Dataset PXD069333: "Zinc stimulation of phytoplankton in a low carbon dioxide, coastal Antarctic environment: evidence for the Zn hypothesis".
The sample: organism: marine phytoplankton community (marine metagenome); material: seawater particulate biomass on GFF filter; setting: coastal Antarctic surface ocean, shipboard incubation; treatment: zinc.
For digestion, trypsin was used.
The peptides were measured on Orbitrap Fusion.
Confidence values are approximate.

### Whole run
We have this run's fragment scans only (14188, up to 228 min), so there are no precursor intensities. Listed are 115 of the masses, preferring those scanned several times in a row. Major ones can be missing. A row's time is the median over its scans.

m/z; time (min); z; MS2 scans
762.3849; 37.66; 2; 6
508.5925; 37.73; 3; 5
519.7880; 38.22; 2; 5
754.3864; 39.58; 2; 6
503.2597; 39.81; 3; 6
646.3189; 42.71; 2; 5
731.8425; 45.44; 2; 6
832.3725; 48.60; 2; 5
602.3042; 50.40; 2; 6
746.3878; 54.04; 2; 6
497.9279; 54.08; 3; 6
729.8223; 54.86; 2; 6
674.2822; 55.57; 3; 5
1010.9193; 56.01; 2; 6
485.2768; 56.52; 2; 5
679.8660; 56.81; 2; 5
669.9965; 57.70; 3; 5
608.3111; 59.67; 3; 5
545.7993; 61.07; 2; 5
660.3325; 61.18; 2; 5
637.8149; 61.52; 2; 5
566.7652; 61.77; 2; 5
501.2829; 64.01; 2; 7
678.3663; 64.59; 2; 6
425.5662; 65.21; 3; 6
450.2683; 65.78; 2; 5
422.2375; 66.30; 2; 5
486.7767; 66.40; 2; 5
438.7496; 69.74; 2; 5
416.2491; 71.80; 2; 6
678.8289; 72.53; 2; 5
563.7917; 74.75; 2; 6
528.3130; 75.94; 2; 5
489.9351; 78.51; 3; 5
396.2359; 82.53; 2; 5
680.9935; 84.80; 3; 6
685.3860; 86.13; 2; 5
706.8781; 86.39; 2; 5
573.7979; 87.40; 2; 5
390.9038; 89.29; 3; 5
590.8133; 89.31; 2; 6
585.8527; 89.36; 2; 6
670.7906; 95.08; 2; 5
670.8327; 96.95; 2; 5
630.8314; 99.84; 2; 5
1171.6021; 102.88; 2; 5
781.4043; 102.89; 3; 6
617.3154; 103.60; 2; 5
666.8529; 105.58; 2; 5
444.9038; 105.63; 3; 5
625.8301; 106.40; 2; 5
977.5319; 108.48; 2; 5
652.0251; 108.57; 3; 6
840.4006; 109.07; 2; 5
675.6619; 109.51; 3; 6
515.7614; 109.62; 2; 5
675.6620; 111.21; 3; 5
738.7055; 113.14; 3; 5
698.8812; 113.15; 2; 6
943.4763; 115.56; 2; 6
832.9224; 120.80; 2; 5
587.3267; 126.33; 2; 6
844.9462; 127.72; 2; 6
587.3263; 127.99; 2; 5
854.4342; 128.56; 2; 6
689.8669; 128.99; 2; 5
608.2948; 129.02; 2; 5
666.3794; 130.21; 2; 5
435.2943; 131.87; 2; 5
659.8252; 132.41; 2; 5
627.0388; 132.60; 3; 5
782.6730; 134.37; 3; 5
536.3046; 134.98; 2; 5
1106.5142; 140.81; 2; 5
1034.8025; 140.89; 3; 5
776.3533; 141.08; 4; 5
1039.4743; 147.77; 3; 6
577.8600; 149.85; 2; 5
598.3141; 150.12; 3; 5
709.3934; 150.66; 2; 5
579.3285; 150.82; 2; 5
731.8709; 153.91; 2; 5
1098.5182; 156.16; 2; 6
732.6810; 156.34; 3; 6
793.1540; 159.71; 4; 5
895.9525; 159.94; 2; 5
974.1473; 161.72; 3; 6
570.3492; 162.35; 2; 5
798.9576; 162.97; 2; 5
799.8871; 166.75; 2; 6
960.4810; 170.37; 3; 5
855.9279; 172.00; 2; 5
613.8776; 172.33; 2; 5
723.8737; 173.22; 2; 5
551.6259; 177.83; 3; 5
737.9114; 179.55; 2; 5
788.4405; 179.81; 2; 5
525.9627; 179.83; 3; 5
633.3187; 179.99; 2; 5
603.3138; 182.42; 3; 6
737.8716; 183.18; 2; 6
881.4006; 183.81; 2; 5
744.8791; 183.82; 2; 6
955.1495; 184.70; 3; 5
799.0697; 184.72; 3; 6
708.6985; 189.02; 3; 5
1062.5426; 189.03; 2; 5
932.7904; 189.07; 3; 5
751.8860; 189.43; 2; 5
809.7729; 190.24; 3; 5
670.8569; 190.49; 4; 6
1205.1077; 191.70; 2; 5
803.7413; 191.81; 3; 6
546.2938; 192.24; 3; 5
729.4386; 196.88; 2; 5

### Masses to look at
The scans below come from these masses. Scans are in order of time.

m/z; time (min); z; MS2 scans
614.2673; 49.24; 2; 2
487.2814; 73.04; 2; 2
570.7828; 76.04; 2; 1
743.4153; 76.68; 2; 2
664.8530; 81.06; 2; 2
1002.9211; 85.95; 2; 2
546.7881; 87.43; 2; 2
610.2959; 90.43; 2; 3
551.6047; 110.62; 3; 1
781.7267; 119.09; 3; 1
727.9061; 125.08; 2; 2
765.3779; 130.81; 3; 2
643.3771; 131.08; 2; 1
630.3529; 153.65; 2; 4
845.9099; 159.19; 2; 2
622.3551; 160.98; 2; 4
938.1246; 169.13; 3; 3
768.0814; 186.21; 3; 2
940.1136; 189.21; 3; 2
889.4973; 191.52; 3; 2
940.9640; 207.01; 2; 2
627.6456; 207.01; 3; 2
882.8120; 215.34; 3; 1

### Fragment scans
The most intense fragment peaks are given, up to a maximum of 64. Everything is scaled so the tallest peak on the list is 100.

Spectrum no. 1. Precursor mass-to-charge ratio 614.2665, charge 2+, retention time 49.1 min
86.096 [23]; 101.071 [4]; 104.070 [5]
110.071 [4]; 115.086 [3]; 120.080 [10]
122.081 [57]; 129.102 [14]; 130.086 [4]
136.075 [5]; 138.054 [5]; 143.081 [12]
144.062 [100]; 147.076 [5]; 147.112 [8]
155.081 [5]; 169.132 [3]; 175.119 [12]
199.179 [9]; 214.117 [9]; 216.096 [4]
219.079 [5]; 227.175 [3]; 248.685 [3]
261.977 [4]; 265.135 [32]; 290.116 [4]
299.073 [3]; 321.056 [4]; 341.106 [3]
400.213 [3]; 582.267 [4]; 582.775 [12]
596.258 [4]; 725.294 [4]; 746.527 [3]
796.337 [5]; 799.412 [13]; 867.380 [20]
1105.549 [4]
Match: AAAM(+15.99)AAELAADGQ with a sodium ion in place of a proton (+21.982 Da) (unlocalised) (prob. 90%)
Annotated peaks: 147.076 [y1+ +Q] | 341.106 [y3+ +D(+21.98)G] | 596.258 [y6+ +LAA] | 725.294 [y7+ +E] | 796.337 [y8+ +A] | 867.380 [y9+ +A] | 143.081 [b2+ +AA] | 214.117 [b3+ +A] | 115.086 [a2+] | 582.267 [precursor-CH4SO++] | 290.116 [internal AAM(+15.99)] | 86.096 [imm(L/I)] | 101.071 [imm(Q)]

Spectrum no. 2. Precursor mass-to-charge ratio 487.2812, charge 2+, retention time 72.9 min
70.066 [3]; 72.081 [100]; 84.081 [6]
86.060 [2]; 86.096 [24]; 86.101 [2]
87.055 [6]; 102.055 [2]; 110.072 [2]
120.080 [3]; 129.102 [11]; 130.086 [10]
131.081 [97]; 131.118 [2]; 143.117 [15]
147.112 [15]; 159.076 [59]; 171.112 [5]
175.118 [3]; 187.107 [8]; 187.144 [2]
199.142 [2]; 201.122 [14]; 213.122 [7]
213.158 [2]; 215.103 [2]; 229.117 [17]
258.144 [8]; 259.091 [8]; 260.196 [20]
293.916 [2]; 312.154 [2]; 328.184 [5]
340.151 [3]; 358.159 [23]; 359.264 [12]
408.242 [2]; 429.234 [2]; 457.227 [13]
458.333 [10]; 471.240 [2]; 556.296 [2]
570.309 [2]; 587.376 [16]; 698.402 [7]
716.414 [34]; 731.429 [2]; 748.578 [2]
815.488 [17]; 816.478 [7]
Match: SAVEEVVLK (prob. 99%)
Annotated peaks: 147.112 [y1+ +K] | 260.196 [y2+ +L] | 359.264 [y3+ +V] | 458.333 [y4+ +V] | 587.376 [y5+ +E] | 716.414 [y6+ +E] | 815.488 [y7+ +V] | 408.242 [y7++] | 159.076 [b2+ +SA] | 258.144 [b3+ +V] | 129.102 [y1-H2O+] | 130.086 [y1-NH3+] | 698.402 [y6-H2O+] | 131.081 [a2+] | 143.117 [internal AV-CO] | 171.112 [internal AV] | 199.142 [internal VV] | 201.122 [internal VE-CO] | 213.158 [internal VL] | 229.117 [internal VE] | 259.091 [internal EE] | 328.184 [internal EVV] | 340.151 [internal VEE-H2O] | 358.159 [internal VEE] | 457.227 [internal VEEV] | 72.081 [imm(V)] | 84.081 [imm(K-NH3)] | 86.096 [imm(L/I)] | 102.055 [imm(E)]

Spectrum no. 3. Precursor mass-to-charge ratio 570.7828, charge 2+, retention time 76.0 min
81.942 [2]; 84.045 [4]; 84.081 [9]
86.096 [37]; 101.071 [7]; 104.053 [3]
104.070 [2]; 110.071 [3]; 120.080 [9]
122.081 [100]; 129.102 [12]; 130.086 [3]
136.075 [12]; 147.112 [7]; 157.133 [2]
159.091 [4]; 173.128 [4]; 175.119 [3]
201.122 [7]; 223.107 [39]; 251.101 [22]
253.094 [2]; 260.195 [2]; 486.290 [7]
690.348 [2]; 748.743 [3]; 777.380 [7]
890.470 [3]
Match: SYLSGM(+15.99)PELK (prob. 99%)
Annotated peaks: 147.112 [y1+ +K] | 260.195 [y2+ +L] | 486.290 [y4+ +PE] | 690.348 [y6+ +GM(+15.99)] | 777.380 [y7+ +S] | 890.470 [y8+ +L] | 251.101 [b2+ +SY] | 129.102 [y1-H2O+] | 130.086 [y1-NH3+] | 223.107 [a2+] | 173.128 [internal LS-CO] | 201.122 [internal LS] | 84.045 [imm(E-H2O)] | 84.081 [imm(K-NH3)] | 86.096 [imm(L/I)] | 104.053 [imm(M)] | 136.075 [imm(Y)]

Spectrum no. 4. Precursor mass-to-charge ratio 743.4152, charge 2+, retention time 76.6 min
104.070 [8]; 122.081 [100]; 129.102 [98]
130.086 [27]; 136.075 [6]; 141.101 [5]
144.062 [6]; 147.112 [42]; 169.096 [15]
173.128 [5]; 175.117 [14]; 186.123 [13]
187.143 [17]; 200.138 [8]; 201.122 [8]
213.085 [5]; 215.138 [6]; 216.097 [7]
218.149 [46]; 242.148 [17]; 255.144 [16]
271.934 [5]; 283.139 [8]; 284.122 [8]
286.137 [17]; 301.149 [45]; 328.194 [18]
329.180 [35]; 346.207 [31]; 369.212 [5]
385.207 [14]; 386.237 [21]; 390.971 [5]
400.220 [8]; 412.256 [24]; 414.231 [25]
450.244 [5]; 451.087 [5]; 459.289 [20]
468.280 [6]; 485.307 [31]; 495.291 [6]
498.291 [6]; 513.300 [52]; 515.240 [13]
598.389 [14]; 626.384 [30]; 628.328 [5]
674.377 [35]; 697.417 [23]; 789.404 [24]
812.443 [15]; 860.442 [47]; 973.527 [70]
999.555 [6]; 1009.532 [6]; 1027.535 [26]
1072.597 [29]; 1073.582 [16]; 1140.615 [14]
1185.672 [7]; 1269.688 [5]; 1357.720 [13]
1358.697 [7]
Match: KGDIVLGEGSGGLGVK (prob. 75%)
Annotated peaks: 147.112 [y1+ +K] | 674.377 [y8+] | 860.442 [y10+ +GE] | 973.527 [y11+ +L] | 1072.597 [y12+ +V] | 1185.672 [y13+ +I] | 1357.720 [y15+ +GD] | 186.123 [b2+ +KG] | 301.149 [b3+ +D] | 414.231 [b4+ +I] | 513.300 [b5+ +V] | 626.384 [b6+ +L] | 812.443 [b8+ +GE] | 129.102 [y1-H2O+] | 130.086 [y1-NH3+] | 329.180 [y8-NH3++] | 169.096 [b2-NH3+] | 283.139 [b3-H2O+] | 284.122 [b3-NH3+] | 495.291 [b5-H2O+] | 386.237 [a4+] | 485.307 [a5+] | 598.389 [a6+] | 286.137 [internal GDI] | 385.207 [internal GDIV]

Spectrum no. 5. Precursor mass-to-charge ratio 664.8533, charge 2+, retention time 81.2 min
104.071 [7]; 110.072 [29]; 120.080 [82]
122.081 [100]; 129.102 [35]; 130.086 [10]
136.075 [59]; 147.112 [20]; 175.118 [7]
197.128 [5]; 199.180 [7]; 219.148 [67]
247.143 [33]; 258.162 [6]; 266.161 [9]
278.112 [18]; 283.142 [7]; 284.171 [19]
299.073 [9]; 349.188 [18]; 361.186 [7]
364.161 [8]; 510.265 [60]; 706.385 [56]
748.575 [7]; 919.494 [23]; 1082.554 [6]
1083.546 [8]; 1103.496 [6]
Match: VFYGGVPVPEHK (prob. 99%)
Annotated peaks: 147.112 [y1+ +K] | 284.171 [y2+ +H] | 510.265 [y4+ +PE] | 706.385 [y6+ +PV] | 919.494 [y9+ +GGV] | 1082.554 [y10+ +Y] | 247.143 [b2+ +VF] | 129.102 [y1-H2O+] | 130.086 [y1-NH3+] | 266.161 [y2-H2O+] | 219.148 [a2+] | 197.128 [internal VP] | 278.112 [internal YGG] | 364.161 [internal PEH] | 110.072 [imm(H)] | 120.080 [imm(F)] | 136.075 [imm(Y)]

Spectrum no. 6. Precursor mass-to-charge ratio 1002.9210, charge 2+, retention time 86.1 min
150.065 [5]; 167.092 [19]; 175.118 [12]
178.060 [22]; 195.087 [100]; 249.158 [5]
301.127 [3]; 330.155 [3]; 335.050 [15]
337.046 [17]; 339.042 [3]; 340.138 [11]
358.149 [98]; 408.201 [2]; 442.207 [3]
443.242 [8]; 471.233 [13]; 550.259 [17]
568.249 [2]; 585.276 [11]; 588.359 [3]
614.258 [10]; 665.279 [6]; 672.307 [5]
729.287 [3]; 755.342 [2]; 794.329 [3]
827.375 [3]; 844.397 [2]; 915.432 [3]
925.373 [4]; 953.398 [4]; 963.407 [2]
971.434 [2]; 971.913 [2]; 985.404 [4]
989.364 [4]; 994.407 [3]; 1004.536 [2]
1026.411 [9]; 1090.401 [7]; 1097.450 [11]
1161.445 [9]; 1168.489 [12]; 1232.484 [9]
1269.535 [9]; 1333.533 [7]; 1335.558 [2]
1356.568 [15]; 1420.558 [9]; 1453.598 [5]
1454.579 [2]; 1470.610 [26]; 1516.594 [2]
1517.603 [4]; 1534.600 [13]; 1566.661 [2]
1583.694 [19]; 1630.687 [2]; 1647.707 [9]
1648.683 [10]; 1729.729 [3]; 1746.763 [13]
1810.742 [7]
Match: GHYLNSTAATMEDM(+15.99)YER (prob. 99%)
Annotated peaks: 175.118 [y1+ +R] | 614.258 [y4+ +M(+15.99)YE] | 729.287 [y5+ +D] | 989.364 [y7+ +ME] | 1161.445 [y9+ +AT] | 1232.484 [y10+ +A] | 1333.533 [y11+ +T] | 1420.558 [y12+ +S] | 1534.600 [y13+ +N] | 1810.742 [y15+ +YL] | 195.087 [b2+ +GH] | 358.149 [b3+ +Y] | 471.233 [b4+ +L] | 585.276 [b5+ +N] | 672.307 [b6+ +S] | 844.397 [b8+ +TA] | 915.432 [b9+ +A] | 550.259 [y4-CH4SO+] | 794.329 [y6-CH4SO+] | 925.373 [y7-CH4SO+] | 1026.411 [y8-CH4SO+] | 1097.450 [y9-CH4SO+] | 1168.489 [y10-CH4SO+] | 1269.535 [y11-CH4SO+] | 1356.568 [y12-CH4SO+] | 1470.610 [y13-CH4SO+] | 1516.594 [y13-H2O+] | 1583.694 [y14-CH4SO+] | 1746.763 [y15-CH4SO+] | 340.138 [b3-H2O+] | 568.249 [b5-NH3+] | 755.342 [b7-H2O+] | 167.092 [a2+] | 330.155 [a3+] | 994.407 [precursor-NH3++] | 301.127 [internal HY]

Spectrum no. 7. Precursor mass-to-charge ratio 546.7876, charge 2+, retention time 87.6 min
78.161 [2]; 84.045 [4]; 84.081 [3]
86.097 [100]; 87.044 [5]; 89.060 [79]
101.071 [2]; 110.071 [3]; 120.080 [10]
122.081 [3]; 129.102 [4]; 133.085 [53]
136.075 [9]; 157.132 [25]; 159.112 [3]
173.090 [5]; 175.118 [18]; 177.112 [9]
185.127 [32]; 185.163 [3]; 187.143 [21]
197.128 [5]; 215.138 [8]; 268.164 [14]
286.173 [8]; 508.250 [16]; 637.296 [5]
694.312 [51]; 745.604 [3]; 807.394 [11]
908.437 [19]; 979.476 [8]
Match: IATLGEGFER (prob. 99%)
Annotated peaks: 175.118 [y1+ +R] | 508.250 [y4+ +GFE] | 637.296 [y5+ +E] | 694.312 [y6+ +G] | 807.394 [y7+ +L] | 908.437 [y8+ +T] | 979.476 [y9+ +A] | 185.127 [b2+ +IA] | 286.173 [b3+ +T] | 268.164 [b3-H2O+] | 157.132 [a2+] | 173.090 [internal AT] | 187.143 [internal TL-CO] | 197.128 [internal TL-H2O] | 215.138 [internal TL] | 84.045 [imm(E-H2O)] | 86.097 [imm(L/I)] | 120.080 [imm(F)]

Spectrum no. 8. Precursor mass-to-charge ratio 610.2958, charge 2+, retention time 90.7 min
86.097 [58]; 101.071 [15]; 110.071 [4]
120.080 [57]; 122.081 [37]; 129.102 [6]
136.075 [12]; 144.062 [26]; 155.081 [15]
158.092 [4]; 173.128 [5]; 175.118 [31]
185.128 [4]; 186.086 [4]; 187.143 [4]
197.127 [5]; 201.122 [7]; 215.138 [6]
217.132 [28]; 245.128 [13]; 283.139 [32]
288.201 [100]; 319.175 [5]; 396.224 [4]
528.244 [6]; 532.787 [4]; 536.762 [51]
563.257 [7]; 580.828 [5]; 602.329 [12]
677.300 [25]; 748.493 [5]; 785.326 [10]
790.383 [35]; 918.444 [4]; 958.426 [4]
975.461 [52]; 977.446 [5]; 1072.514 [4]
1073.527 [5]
Match: FPGQLNC(+57.02)DLR (prob. 99%)
Annotated peaks: 175.118 [y1+ +R] | 288.201 [y2+ +L] | 563.257 [y4+ +C(+57.02)D] | 677.300 [y5+ +N] | 790.383 [y6+ +L] | 918.444 [y7+ +Q] | 975.461 [y8+ +G] | 1072.514 [y9+ +P] | 536.762 [y9++] | 245.128 [b2+ +FP] | 158.092 [y1-NH3+] | 528.244 [y9-NH3++] | 217.132 [a2+] | 155.081 [internal PG] | 186.086 [internal GQ] | 283.139 [internal PGQ] | 396.224 [internal PGQL] | 86.097 [imm(L/I)] | 101.071 [imm(Q)] | 120.080 [imm(F)] | 1073.527 [y9+ iso1]

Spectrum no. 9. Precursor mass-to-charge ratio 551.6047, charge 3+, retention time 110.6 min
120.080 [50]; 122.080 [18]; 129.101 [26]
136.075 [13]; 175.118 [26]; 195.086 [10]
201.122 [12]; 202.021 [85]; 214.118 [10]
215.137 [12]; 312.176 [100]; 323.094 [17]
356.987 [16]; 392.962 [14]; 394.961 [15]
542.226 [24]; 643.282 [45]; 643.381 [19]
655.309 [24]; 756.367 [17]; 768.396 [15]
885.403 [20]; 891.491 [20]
Match: HGYIGDLEIIDDHR (prob. 99%)
Annotated peaks: 175.118 [y1+ +R] | 312.176 [y2+ +H] | 542.226 [y4+ +DD] | 655.309 [y5+ +I] | 768.396 [y6+ +I] | 195.086 [b2+ +HG] | 643.282 [b6+] | 756.367 [b7+ +L] | 885.403 [b8+ +E] | 136.075 [imm(Y)]

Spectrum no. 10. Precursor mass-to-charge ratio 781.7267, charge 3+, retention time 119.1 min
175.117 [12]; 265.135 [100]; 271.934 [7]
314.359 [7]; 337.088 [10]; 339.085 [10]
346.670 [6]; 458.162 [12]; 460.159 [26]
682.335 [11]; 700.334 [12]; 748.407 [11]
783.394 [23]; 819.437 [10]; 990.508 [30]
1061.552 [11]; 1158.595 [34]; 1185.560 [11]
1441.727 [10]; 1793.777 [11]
Match: VSGAFHTPLM(+15.99)QPAGNAFNAQLR (prob. 90%)
Annotated peaks: 175.117 [y1+ +R] | 748.407 [y6+] | 819.437 [y7+ +A] | 990.508 [y9+ +GN] | 1061.552 [y10+ +A] | 1158.595 [y11+ +P] | 700.334 [b7+] | 1185.560 [b11+] | 682.335 [b7-H2O+]

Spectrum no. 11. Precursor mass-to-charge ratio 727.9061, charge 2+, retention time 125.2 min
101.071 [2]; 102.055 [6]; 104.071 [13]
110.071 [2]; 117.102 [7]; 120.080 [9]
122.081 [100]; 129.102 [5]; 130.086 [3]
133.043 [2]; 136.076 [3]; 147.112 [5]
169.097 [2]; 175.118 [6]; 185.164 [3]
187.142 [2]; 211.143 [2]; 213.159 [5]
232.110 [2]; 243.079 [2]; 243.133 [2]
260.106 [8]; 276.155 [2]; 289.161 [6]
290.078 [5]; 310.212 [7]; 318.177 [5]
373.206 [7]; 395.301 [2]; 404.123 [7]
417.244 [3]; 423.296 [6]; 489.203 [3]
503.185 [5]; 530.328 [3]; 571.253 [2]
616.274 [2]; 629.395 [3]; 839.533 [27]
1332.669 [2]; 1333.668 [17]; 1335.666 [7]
Match: VC(+57.02)ENIPIVLVGNK (prob. 99%)
Annotated peaks: 147.112 [y1+ +K] | 318.177 [y3+ +GN] | 417.244 [y4+ +V] | 530.328 [y5+ +L] | 629.395 [y6+ +V] | 839.533 [y8+ +PI] | 260.106 [b2+ +VC(+57.02)] | 503.185 [b4+ +EN] | 616.274 [b5+ +I] | 129.102 [y1-H2O+] | 130.086 [y1-NH3+] | 232.110 [a2+] | 310.212 [internal PIV] | 404.123 [internal C(+57.02)EN] | 423.296 [internal IPIV] | 102.055 [imm(E)] | 133.043 [imm(C(cam))]

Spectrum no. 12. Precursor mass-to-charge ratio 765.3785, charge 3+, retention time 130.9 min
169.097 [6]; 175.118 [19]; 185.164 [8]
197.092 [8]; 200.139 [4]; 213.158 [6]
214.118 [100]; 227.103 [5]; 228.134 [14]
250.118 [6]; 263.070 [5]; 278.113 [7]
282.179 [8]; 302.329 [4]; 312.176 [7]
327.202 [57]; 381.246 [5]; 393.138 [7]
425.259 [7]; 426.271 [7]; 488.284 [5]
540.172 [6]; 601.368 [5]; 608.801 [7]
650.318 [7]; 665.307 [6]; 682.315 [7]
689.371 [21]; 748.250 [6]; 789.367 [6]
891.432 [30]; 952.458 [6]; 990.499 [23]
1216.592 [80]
Match: VNIVINYDM(+15.99)PEVSDTYLHR (prob. 99%)
Annotated peaks: 175.118 [y1+ +R] | 312.176 [y2+ +H] | 425.259 [y3+ +L] | 689.371 [y5+ +TY] | 891.432 [y7+ +SD] | 990.499 [y8+ +V] | 1216.592 [y10+ +PE] | 608.801 [y10++] | 682.315 [y11++ +M(+15.99)] | 214.118 [b2+ +VN] | 327.202 [b3+ +I] | 426.271 [b4+ +V] | 650.318 [y11-CH4SO++] | 197.092 [b2-NH3+] | 185.164 [internal IV-CO] | 200.139 [internal NI-CO] | 213.158 [internal IV] | 227.103 [internal PE] | 228.134 [internal NI] | 250.118 [internal NY-CO] | 263.070 [internal DM(+15.99)] | 278.113 [internal NY] | 393.138 [internal NYD] | 540.172 [internal NYDM(+15.99)]

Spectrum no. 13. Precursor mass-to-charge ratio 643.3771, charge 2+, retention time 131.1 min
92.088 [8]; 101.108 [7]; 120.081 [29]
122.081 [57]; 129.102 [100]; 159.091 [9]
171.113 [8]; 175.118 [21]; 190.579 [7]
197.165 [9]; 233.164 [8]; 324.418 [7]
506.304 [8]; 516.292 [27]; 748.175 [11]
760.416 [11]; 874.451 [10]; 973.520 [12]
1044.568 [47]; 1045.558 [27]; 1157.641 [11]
Match: KLAVNMIPFPR (prob. 99%)
Annotated peaks: 175.118 [y1+ +R] | 516.292 [y4+ +PFP] | 760.416 [y6+ +MI] | 874.451 [y7+ +N] | 973.520 [y8+ +V] | 1044.568 [y9+ +A] | 1157.641 [y10+ +L] | 101.108 [a1+] | 171.113 [internal AV] | 120.081 [imm(F)]

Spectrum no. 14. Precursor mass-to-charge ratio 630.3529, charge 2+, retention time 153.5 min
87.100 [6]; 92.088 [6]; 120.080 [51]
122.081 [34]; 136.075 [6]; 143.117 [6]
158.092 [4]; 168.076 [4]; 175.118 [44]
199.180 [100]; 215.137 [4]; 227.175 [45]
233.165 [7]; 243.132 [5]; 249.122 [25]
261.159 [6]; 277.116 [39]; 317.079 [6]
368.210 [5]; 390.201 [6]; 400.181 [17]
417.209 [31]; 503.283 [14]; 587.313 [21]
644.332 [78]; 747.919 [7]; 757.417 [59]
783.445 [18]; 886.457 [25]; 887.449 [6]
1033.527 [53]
Match: LLFELGGIP(+15.99)ER (prob. 55%); alternatively LIFELGGLP(+15.99)ER (prob. 20%)
Mass alone cannot separate the I and L versions.
Annotated peaks, taking the likeliest candidate: 175.118 [y1+ +R] | 417.209 [y3+ +P(+15.99)E] | 587.313 [y5+ +GI] | 644.332 [y6+ +G] | 757.417 [y7+ +L] | 886.457 [y8+ +E] | 1033.527 [y9+ +F] | 227.175 [b2+ +LL] | 503.283 [b4+ +FE] | 158.092 [y1-NH3+] | 400.181 [y3-NH3+] | 199.180 [a2+] | 215.137 [internal EL-CO] | 233.165 [internal LF-CO] | 243.132 [internal EL] | 249.122 [internal FE-CO] | 261.159 [internal LF] | 277.116 [internal FE] | 390.201 [internal LFE] | 120.080 [imm(F)]

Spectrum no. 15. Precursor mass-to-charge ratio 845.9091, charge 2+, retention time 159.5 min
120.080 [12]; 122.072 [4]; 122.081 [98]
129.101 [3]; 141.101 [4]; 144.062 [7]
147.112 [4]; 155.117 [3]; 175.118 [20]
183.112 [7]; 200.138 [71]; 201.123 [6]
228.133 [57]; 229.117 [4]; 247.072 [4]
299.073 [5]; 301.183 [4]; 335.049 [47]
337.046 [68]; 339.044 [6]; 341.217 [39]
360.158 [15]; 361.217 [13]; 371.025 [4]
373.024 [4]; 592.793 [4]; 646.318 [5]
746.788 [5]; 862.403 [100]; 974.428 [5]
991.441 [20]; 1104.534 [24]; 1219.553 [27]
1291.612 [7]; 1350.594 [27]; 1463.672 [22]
Match: NILMDLEPGTMDSVR (prob. 99%)
Annotated peaks: 175.118 [y1+ +R] | 361.217 [y3+ +SV] | 862.403 [y8+] | 991.441 [y9+ +E] | 1104.534 [y10+ +L] | 1219.553 [y11+ +D] | 1350.594 [y12+ +M] | 1463.672 [y13+ +L] | 228.133 [b2+ +NI] | 341.217 [b3+ +L] | 200.138 [a2+] | 201.123 [internal DL-CO] | 229.117 [internal DL] | 247.072 [internal MD] | 360.158 [internal LMD]

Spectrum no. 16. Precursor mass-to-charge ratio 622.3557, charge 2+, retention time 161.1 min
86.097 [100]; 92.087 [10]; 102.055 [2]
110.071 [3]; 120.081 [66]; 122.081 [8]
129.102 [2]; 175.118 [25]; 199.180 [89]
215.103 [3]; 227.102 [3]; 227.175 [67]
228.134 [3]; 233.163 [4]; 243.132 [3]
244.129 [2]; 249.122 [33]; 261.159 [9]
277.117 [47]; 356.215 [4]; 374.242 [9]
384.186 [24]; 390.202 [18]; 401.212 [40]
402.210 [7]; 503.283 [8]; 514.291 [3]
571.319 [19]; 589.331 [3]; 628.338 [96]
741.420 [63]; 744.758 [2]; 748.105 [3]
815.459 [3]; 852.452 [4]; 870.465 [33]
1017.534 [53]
Match: LLFELGGIPER (prob. 50%); alternatively LIFELGGLPER (prob. 50%)
Mass alone cannot separate the I and L versions.
Annotated peaks, taking the likeliest candidate: 175.118 [y1+ +R] | 401.212 [y3+ +PE] | 514.291 [y4+ +I] | 571.319 [y5+ +G] | 628.338 [y6+ +G] | 741.420 [y7+ +L] | 870.465 [y8+ +E] | 1017.534 [y9+ +F] | 227.175 [b2+ +LL] | 374.242 [b3+ +F] | 503.283 [b4+ +E] | 384.186 [y3-NH3+] | 852.452 [y8-H2O+] | 199.180 [a2+] | 227.102 [internal PE] | 228.134 [internal LGG] | 233.163 [internal LF-CO] | 243.132 [internal EL] | 249.122 [internal FE-CO] | 261.159 [internal LF] | 277.117 [internal FE] | 390.202 [internal LFE] | 86.097 [imm(L/I)] | 102.055 [imm(E)] | 120.081 [imm(F)]

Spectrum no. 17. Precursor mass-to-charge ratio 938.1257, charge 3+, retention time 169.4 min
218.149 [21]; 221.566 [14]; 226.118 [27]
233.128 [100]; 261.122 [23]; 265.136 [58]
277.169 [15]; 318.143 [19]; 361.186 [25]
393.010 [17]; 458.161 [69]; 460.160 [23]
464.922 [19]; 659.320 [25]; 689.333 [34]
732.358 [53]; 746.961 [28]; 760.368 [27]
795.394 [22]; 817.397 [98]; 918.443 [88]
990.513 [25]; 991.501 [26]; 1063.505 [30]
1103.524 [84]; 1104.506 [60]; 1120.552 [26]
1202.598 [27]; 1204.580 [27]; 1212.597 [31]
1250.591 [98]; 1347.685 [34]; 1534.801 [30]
Match: AGPYGQIFRPDNFVFGQTGAGNNWAK (prob. 99%)
Annotated peaks: 218.149 [y2+ +AK] | 689.333 [y6+] | 760.368 [y7+ +A] | 817.397 [y8+ +G] | 918.443 [y9+ +T] | 1103.524 [y11+ +GQ] | 1250.591 [y12+ +F] | 1063.505 [y19++] | 1212.597 [y22++ +GQI] | 226.118 [b3+ +AGP] | 990.513 [b9+] | 1202.598 [b11+ +PD] | 732.358 [b13++ +NF] | 233.128 [internal PY-CO] | 261.122 [internal PY] | 318.143 [internal GPY] | 361.186 [internal NFV]

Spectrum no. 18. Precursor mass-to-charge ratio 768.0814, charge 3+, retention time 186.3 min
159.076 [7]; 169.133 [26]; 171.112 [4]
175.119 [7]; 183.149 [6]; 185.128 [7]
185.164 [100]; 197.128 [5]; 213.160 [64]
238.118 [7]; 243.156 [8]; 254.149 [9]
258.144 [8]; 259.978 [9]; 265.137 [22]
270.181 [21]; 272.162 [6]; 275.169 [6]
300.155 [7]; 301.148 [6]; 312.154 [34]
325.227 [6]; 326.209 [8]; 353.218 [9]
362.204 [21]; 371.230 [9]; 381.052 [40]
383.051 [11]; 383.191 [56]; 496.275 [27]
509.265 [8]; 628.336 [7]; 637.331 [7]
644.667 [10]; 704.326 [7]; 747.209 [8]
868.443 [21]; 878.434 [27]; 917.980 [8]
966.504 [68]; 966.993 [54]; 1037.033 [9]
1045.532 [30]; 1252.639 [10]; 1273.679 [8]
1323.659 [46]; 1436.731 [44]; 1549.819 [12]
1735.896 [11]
Match: VLGTPVDAIIATEDREIFSQK (prob. 99%)
Annotated peaks: 275.169 [y2+ +QK] | 362.204 [y3+ +S] | 509.265 [y4+ +F] | 1323.659 [y11+] | 1436.731 [y12+ +I] | 1549.819 [y13+ +I] | 1735.896 [y15+ +DA] | 868.443 [y15++] | 917.980 [y16++ +V] | 966.504 [y17++ +P] | 1045.532 [y19++ +GT] | 213.160 [b2+ +VL] | 270.181 [b3+ +G] | 371.230 [b4+ +T] | 258.144 [y2-NH3+] | 1037.033 [y19-NH3++] | 353.218 [b4-H2O+] | 185.164 [a2+] | 159.076 [internal GT] | 169.133 [internal PV-CO] | 171.112 [internal LG] | 185.128 [internal AI] | 197.128 [internal PV] | 254.149 [internal LGT-H2O] | 272.162 [internal LGT] | 300.155 [internal DAI] | 312.154 [internal PVD] | 383.191 [internal PVDA] | 496.275 [internal PVDAI]

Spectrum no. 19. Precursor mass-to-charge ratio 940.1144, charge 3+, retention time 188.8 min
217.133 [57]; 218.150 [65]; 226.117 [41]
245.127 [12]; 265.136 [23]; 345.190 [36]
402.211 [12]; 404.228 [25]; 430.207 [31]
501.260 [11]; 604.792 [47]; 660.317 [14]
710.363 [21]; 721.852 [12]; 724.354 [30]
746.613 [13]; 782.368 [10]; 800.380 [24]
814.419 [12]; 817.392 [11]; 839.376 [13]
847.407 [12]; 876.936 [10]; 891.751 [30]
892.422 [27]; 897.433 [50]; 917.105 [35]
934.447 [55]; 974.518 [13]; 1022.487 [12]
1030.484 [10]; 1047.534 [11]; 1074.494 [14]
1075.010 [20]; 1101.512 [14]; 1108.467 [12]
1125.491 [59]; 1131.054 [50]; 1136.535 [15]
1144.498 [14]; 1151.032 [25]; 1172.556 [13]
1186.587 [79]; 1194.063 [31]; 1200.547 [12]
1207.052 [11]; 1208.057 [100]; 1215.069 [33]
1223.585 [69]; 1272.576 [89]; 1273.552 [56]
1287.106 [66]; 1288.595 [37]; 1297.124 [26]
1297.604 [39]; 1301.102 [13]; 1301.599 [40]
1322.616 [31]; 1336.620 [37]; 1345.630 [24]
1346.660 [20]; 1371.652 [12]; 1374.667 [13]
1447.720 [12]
Match: no confident match

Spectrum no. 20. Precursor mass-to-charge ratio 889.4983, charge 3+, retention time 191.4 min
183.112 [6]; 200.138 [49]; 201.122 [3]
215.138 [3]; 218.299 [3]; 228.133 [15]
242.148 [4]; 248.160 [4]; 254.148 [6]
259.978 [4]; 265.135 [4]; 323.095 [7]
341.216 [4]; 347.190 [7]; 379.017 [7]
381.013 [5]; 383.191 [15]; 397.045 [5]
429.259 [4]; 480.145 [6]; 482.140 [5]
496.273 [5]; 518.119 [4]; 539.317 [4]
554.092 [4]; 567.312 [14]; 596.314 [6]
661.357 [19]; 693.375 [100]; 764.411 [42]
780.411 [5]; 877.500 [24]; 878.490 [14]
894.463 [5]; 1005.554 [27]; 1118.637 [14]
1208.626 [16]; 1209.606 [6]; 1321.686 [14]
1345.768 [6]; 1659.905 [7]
Match: NIPGVELANVNSLNLLQLAPGGHLGR (prob. 90%)
Annotated peaks: 596.314 [y6+] | 693.375 [y7+ +P] | 347.190 [y7++] | 764.411 [y8+ +A] | 877.500 [y9+ +L] | 1005.554 [y10+ +Q] | 1118.637 [y11+ +L] | 1345.768 [y13+ +NL] | 1659.905 [y16+ +NSL] | 228.133 [b2+ +NI] | 1208.626 [b12+] | 1321.686 [b13+ +L] | 200.138 [a2+] | 183.112 [internal SL-H2O] | 201.122 [internal SL] | 242.148 [internal LQ] | 254.148 [internal PGV] | 341.216 [internal LNL] | 383.191 [internal PGVE] | 496.273 [internal PGVEL] | 567.312 [internal PGVELA]

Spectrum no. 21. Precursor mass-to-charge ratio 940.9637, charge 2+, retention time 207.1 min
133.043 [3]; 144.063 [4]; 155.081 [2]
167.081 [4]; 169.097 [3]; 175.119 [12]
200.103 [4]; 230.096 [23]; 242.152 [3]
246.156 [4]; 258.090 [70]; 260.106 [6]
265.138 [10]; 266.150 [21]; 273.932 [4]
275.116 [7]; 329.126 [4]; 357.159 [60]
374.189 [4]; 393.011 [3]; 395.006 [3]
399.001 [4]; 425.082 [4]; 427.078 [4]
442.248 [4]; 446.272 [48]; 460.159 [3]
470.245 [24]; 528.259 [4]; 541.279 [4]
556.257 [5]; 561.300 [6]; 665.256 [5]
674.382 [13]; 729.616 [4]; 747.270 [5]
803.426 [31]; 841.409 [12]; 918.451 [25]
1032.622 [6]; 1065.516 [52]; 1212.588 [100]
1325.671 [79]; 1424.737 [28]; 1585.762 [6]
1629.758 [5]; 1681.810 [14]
Match: GAAPC(+57.02)VLFFDELDSIAR (prob. 99%)
Annotated peaks: 175.119 [y1+ +R] | 246.156 [y2+ +A] | 446.272 [y4+ +SI] | 561.300 [y5+ +D] | 674.382 [y6+ +L] | 803.426 [y7+ +E] | 918.451 [y8+ +D] | 1065.516 [y9+ +F] | 1212.588 [y10+ +F] | 1325.671 [y11+ +L] | 1424.737 [y12+ +V] | 1681.810 [y14+ +PC(+57.02)] | 841.409 [y14++] | 200.103 [b3+ +GAA] | 556.257 [b6+ +PC(+57.02)V] | 528.259 [a6+] | 169.097 [internal AP] | 230.096 [internal PC(+57.02)-CO] | 258.090 [internal PC(+57.02)] | 260.106 [internal C(+57.02)V] | 329.126 [internal APC(+57.02)] | 357.159 [internal PC(+57.02)V] | 470.245 [internal PC(+57.02)VL] | 133.043 [imm(C(cam))]

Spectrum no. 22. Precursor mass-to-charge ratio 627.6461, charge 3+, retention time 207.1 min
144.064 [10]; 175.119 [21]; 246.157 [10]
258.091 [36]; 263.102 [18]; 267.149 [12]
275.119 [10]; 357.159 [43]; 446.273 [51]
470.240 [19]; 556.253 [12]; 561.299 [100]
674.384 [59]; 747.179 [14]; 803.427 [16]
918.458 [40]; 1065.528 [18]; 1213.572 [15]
Same neutral mass as scan 21, at another charge and at about the same time. Shared peaks include that scan's y1+, y2+, y4+, y5+, y6+, y7+, y8+ and y9+.
Match: GAAPC(+57.02)VLFFDELDSIAR (prob. 99%)
Annotated peaks: 175.119 [y1+ +R] | 246.157 [y2+ +A] | 446.273 [y4+ +SI] | 561.299 [y5+ +D] | 674.384 [y6+ +L] | 803.427 [y7+ +E] | 918.458 [y8+ +D] | 1065.528 [y9+ +F] | 556.253 [b6+] | 258.091 [internal PC(+57.02)] | 263.102 [internal FD] | 357.159 [internal PC(+57.02)V] | 470.240 [internal PC(+57.02)VL]

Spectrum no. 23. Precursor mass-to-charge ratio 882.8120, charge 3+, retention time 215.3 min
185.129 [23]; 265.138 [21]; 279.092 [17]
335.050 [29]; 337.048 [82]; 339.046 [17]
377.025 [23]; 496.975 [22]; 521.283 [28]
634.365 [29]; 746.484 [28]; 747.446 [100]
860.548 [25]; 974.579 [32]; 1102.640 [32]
Match: AILAQSGDKDFAVDIQNIILAFAGR (prob. 90%)
Annotated peaks: 521.283 [y5+] | 634.365 [y6+ +L] | 747.446 [y7+ +I] | 860.548 [y8+ +I] | 974.579 [y9+ +N] | 1102.640 [y10+ +Q] | 185.129 [b2+ +AI]

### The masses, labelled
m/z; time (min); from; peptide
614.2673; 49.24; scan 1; AAAM(+15.99)AAELAADGQ with a sodium ion in place of a proton (+21.982 Da); the site is not settled
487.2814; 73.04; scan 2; SAVEEVVLK
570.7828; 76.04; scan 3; SYLSGM(+15.99)PELK
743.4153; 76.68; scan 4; KGDIVLGEGSGGLGVK (uncertain)
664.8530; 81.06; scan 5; VFYGGVPVPEHK
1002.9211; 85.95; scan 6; GHYLNSTAATMEDM(+15.99)YER
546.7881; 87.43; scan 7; IATLGEGFER
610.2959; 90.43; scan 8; FPGQLNC(+57.02)DLR
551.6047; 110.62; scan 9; HGYIGDLEIIDDHR
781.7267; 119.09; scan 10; VSGAFHTPLM(+15.99)QPAGNAFNAQLR
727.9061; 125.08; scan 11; VC(+57.02)ENIPIVLVGNK
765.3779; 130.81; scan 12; VNIVINYDM(+15.99)PEVSDTYLHR
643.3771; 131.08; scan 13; KLAVNMIPFPR
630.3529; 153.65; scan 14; LLFELGGIP(+15.99)ER (uncertain)
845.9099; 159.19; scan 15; NILMDLEPGTMDSVR
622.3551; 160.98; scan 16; LLFELGGIPER (I or L uncertain)
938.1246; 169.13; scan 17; AGPYGQIFRPDNFVFGQTGAGNNWAK
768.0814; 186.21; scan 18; VLGTPVDAIIATEDREIFSQK
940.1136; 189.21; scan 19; not assigned
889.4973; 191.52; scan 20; NIPGVELANVNSLNLLQLAPGGHLGR
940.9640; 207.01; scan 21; GAAPC(+57.02)VLFFDELDSIAR
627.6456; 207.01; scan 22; GAAPC(+57.02)VLFFDELDSIAR
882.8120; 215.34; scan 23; AILAQSGDKDFAVDIQNIILAFAGR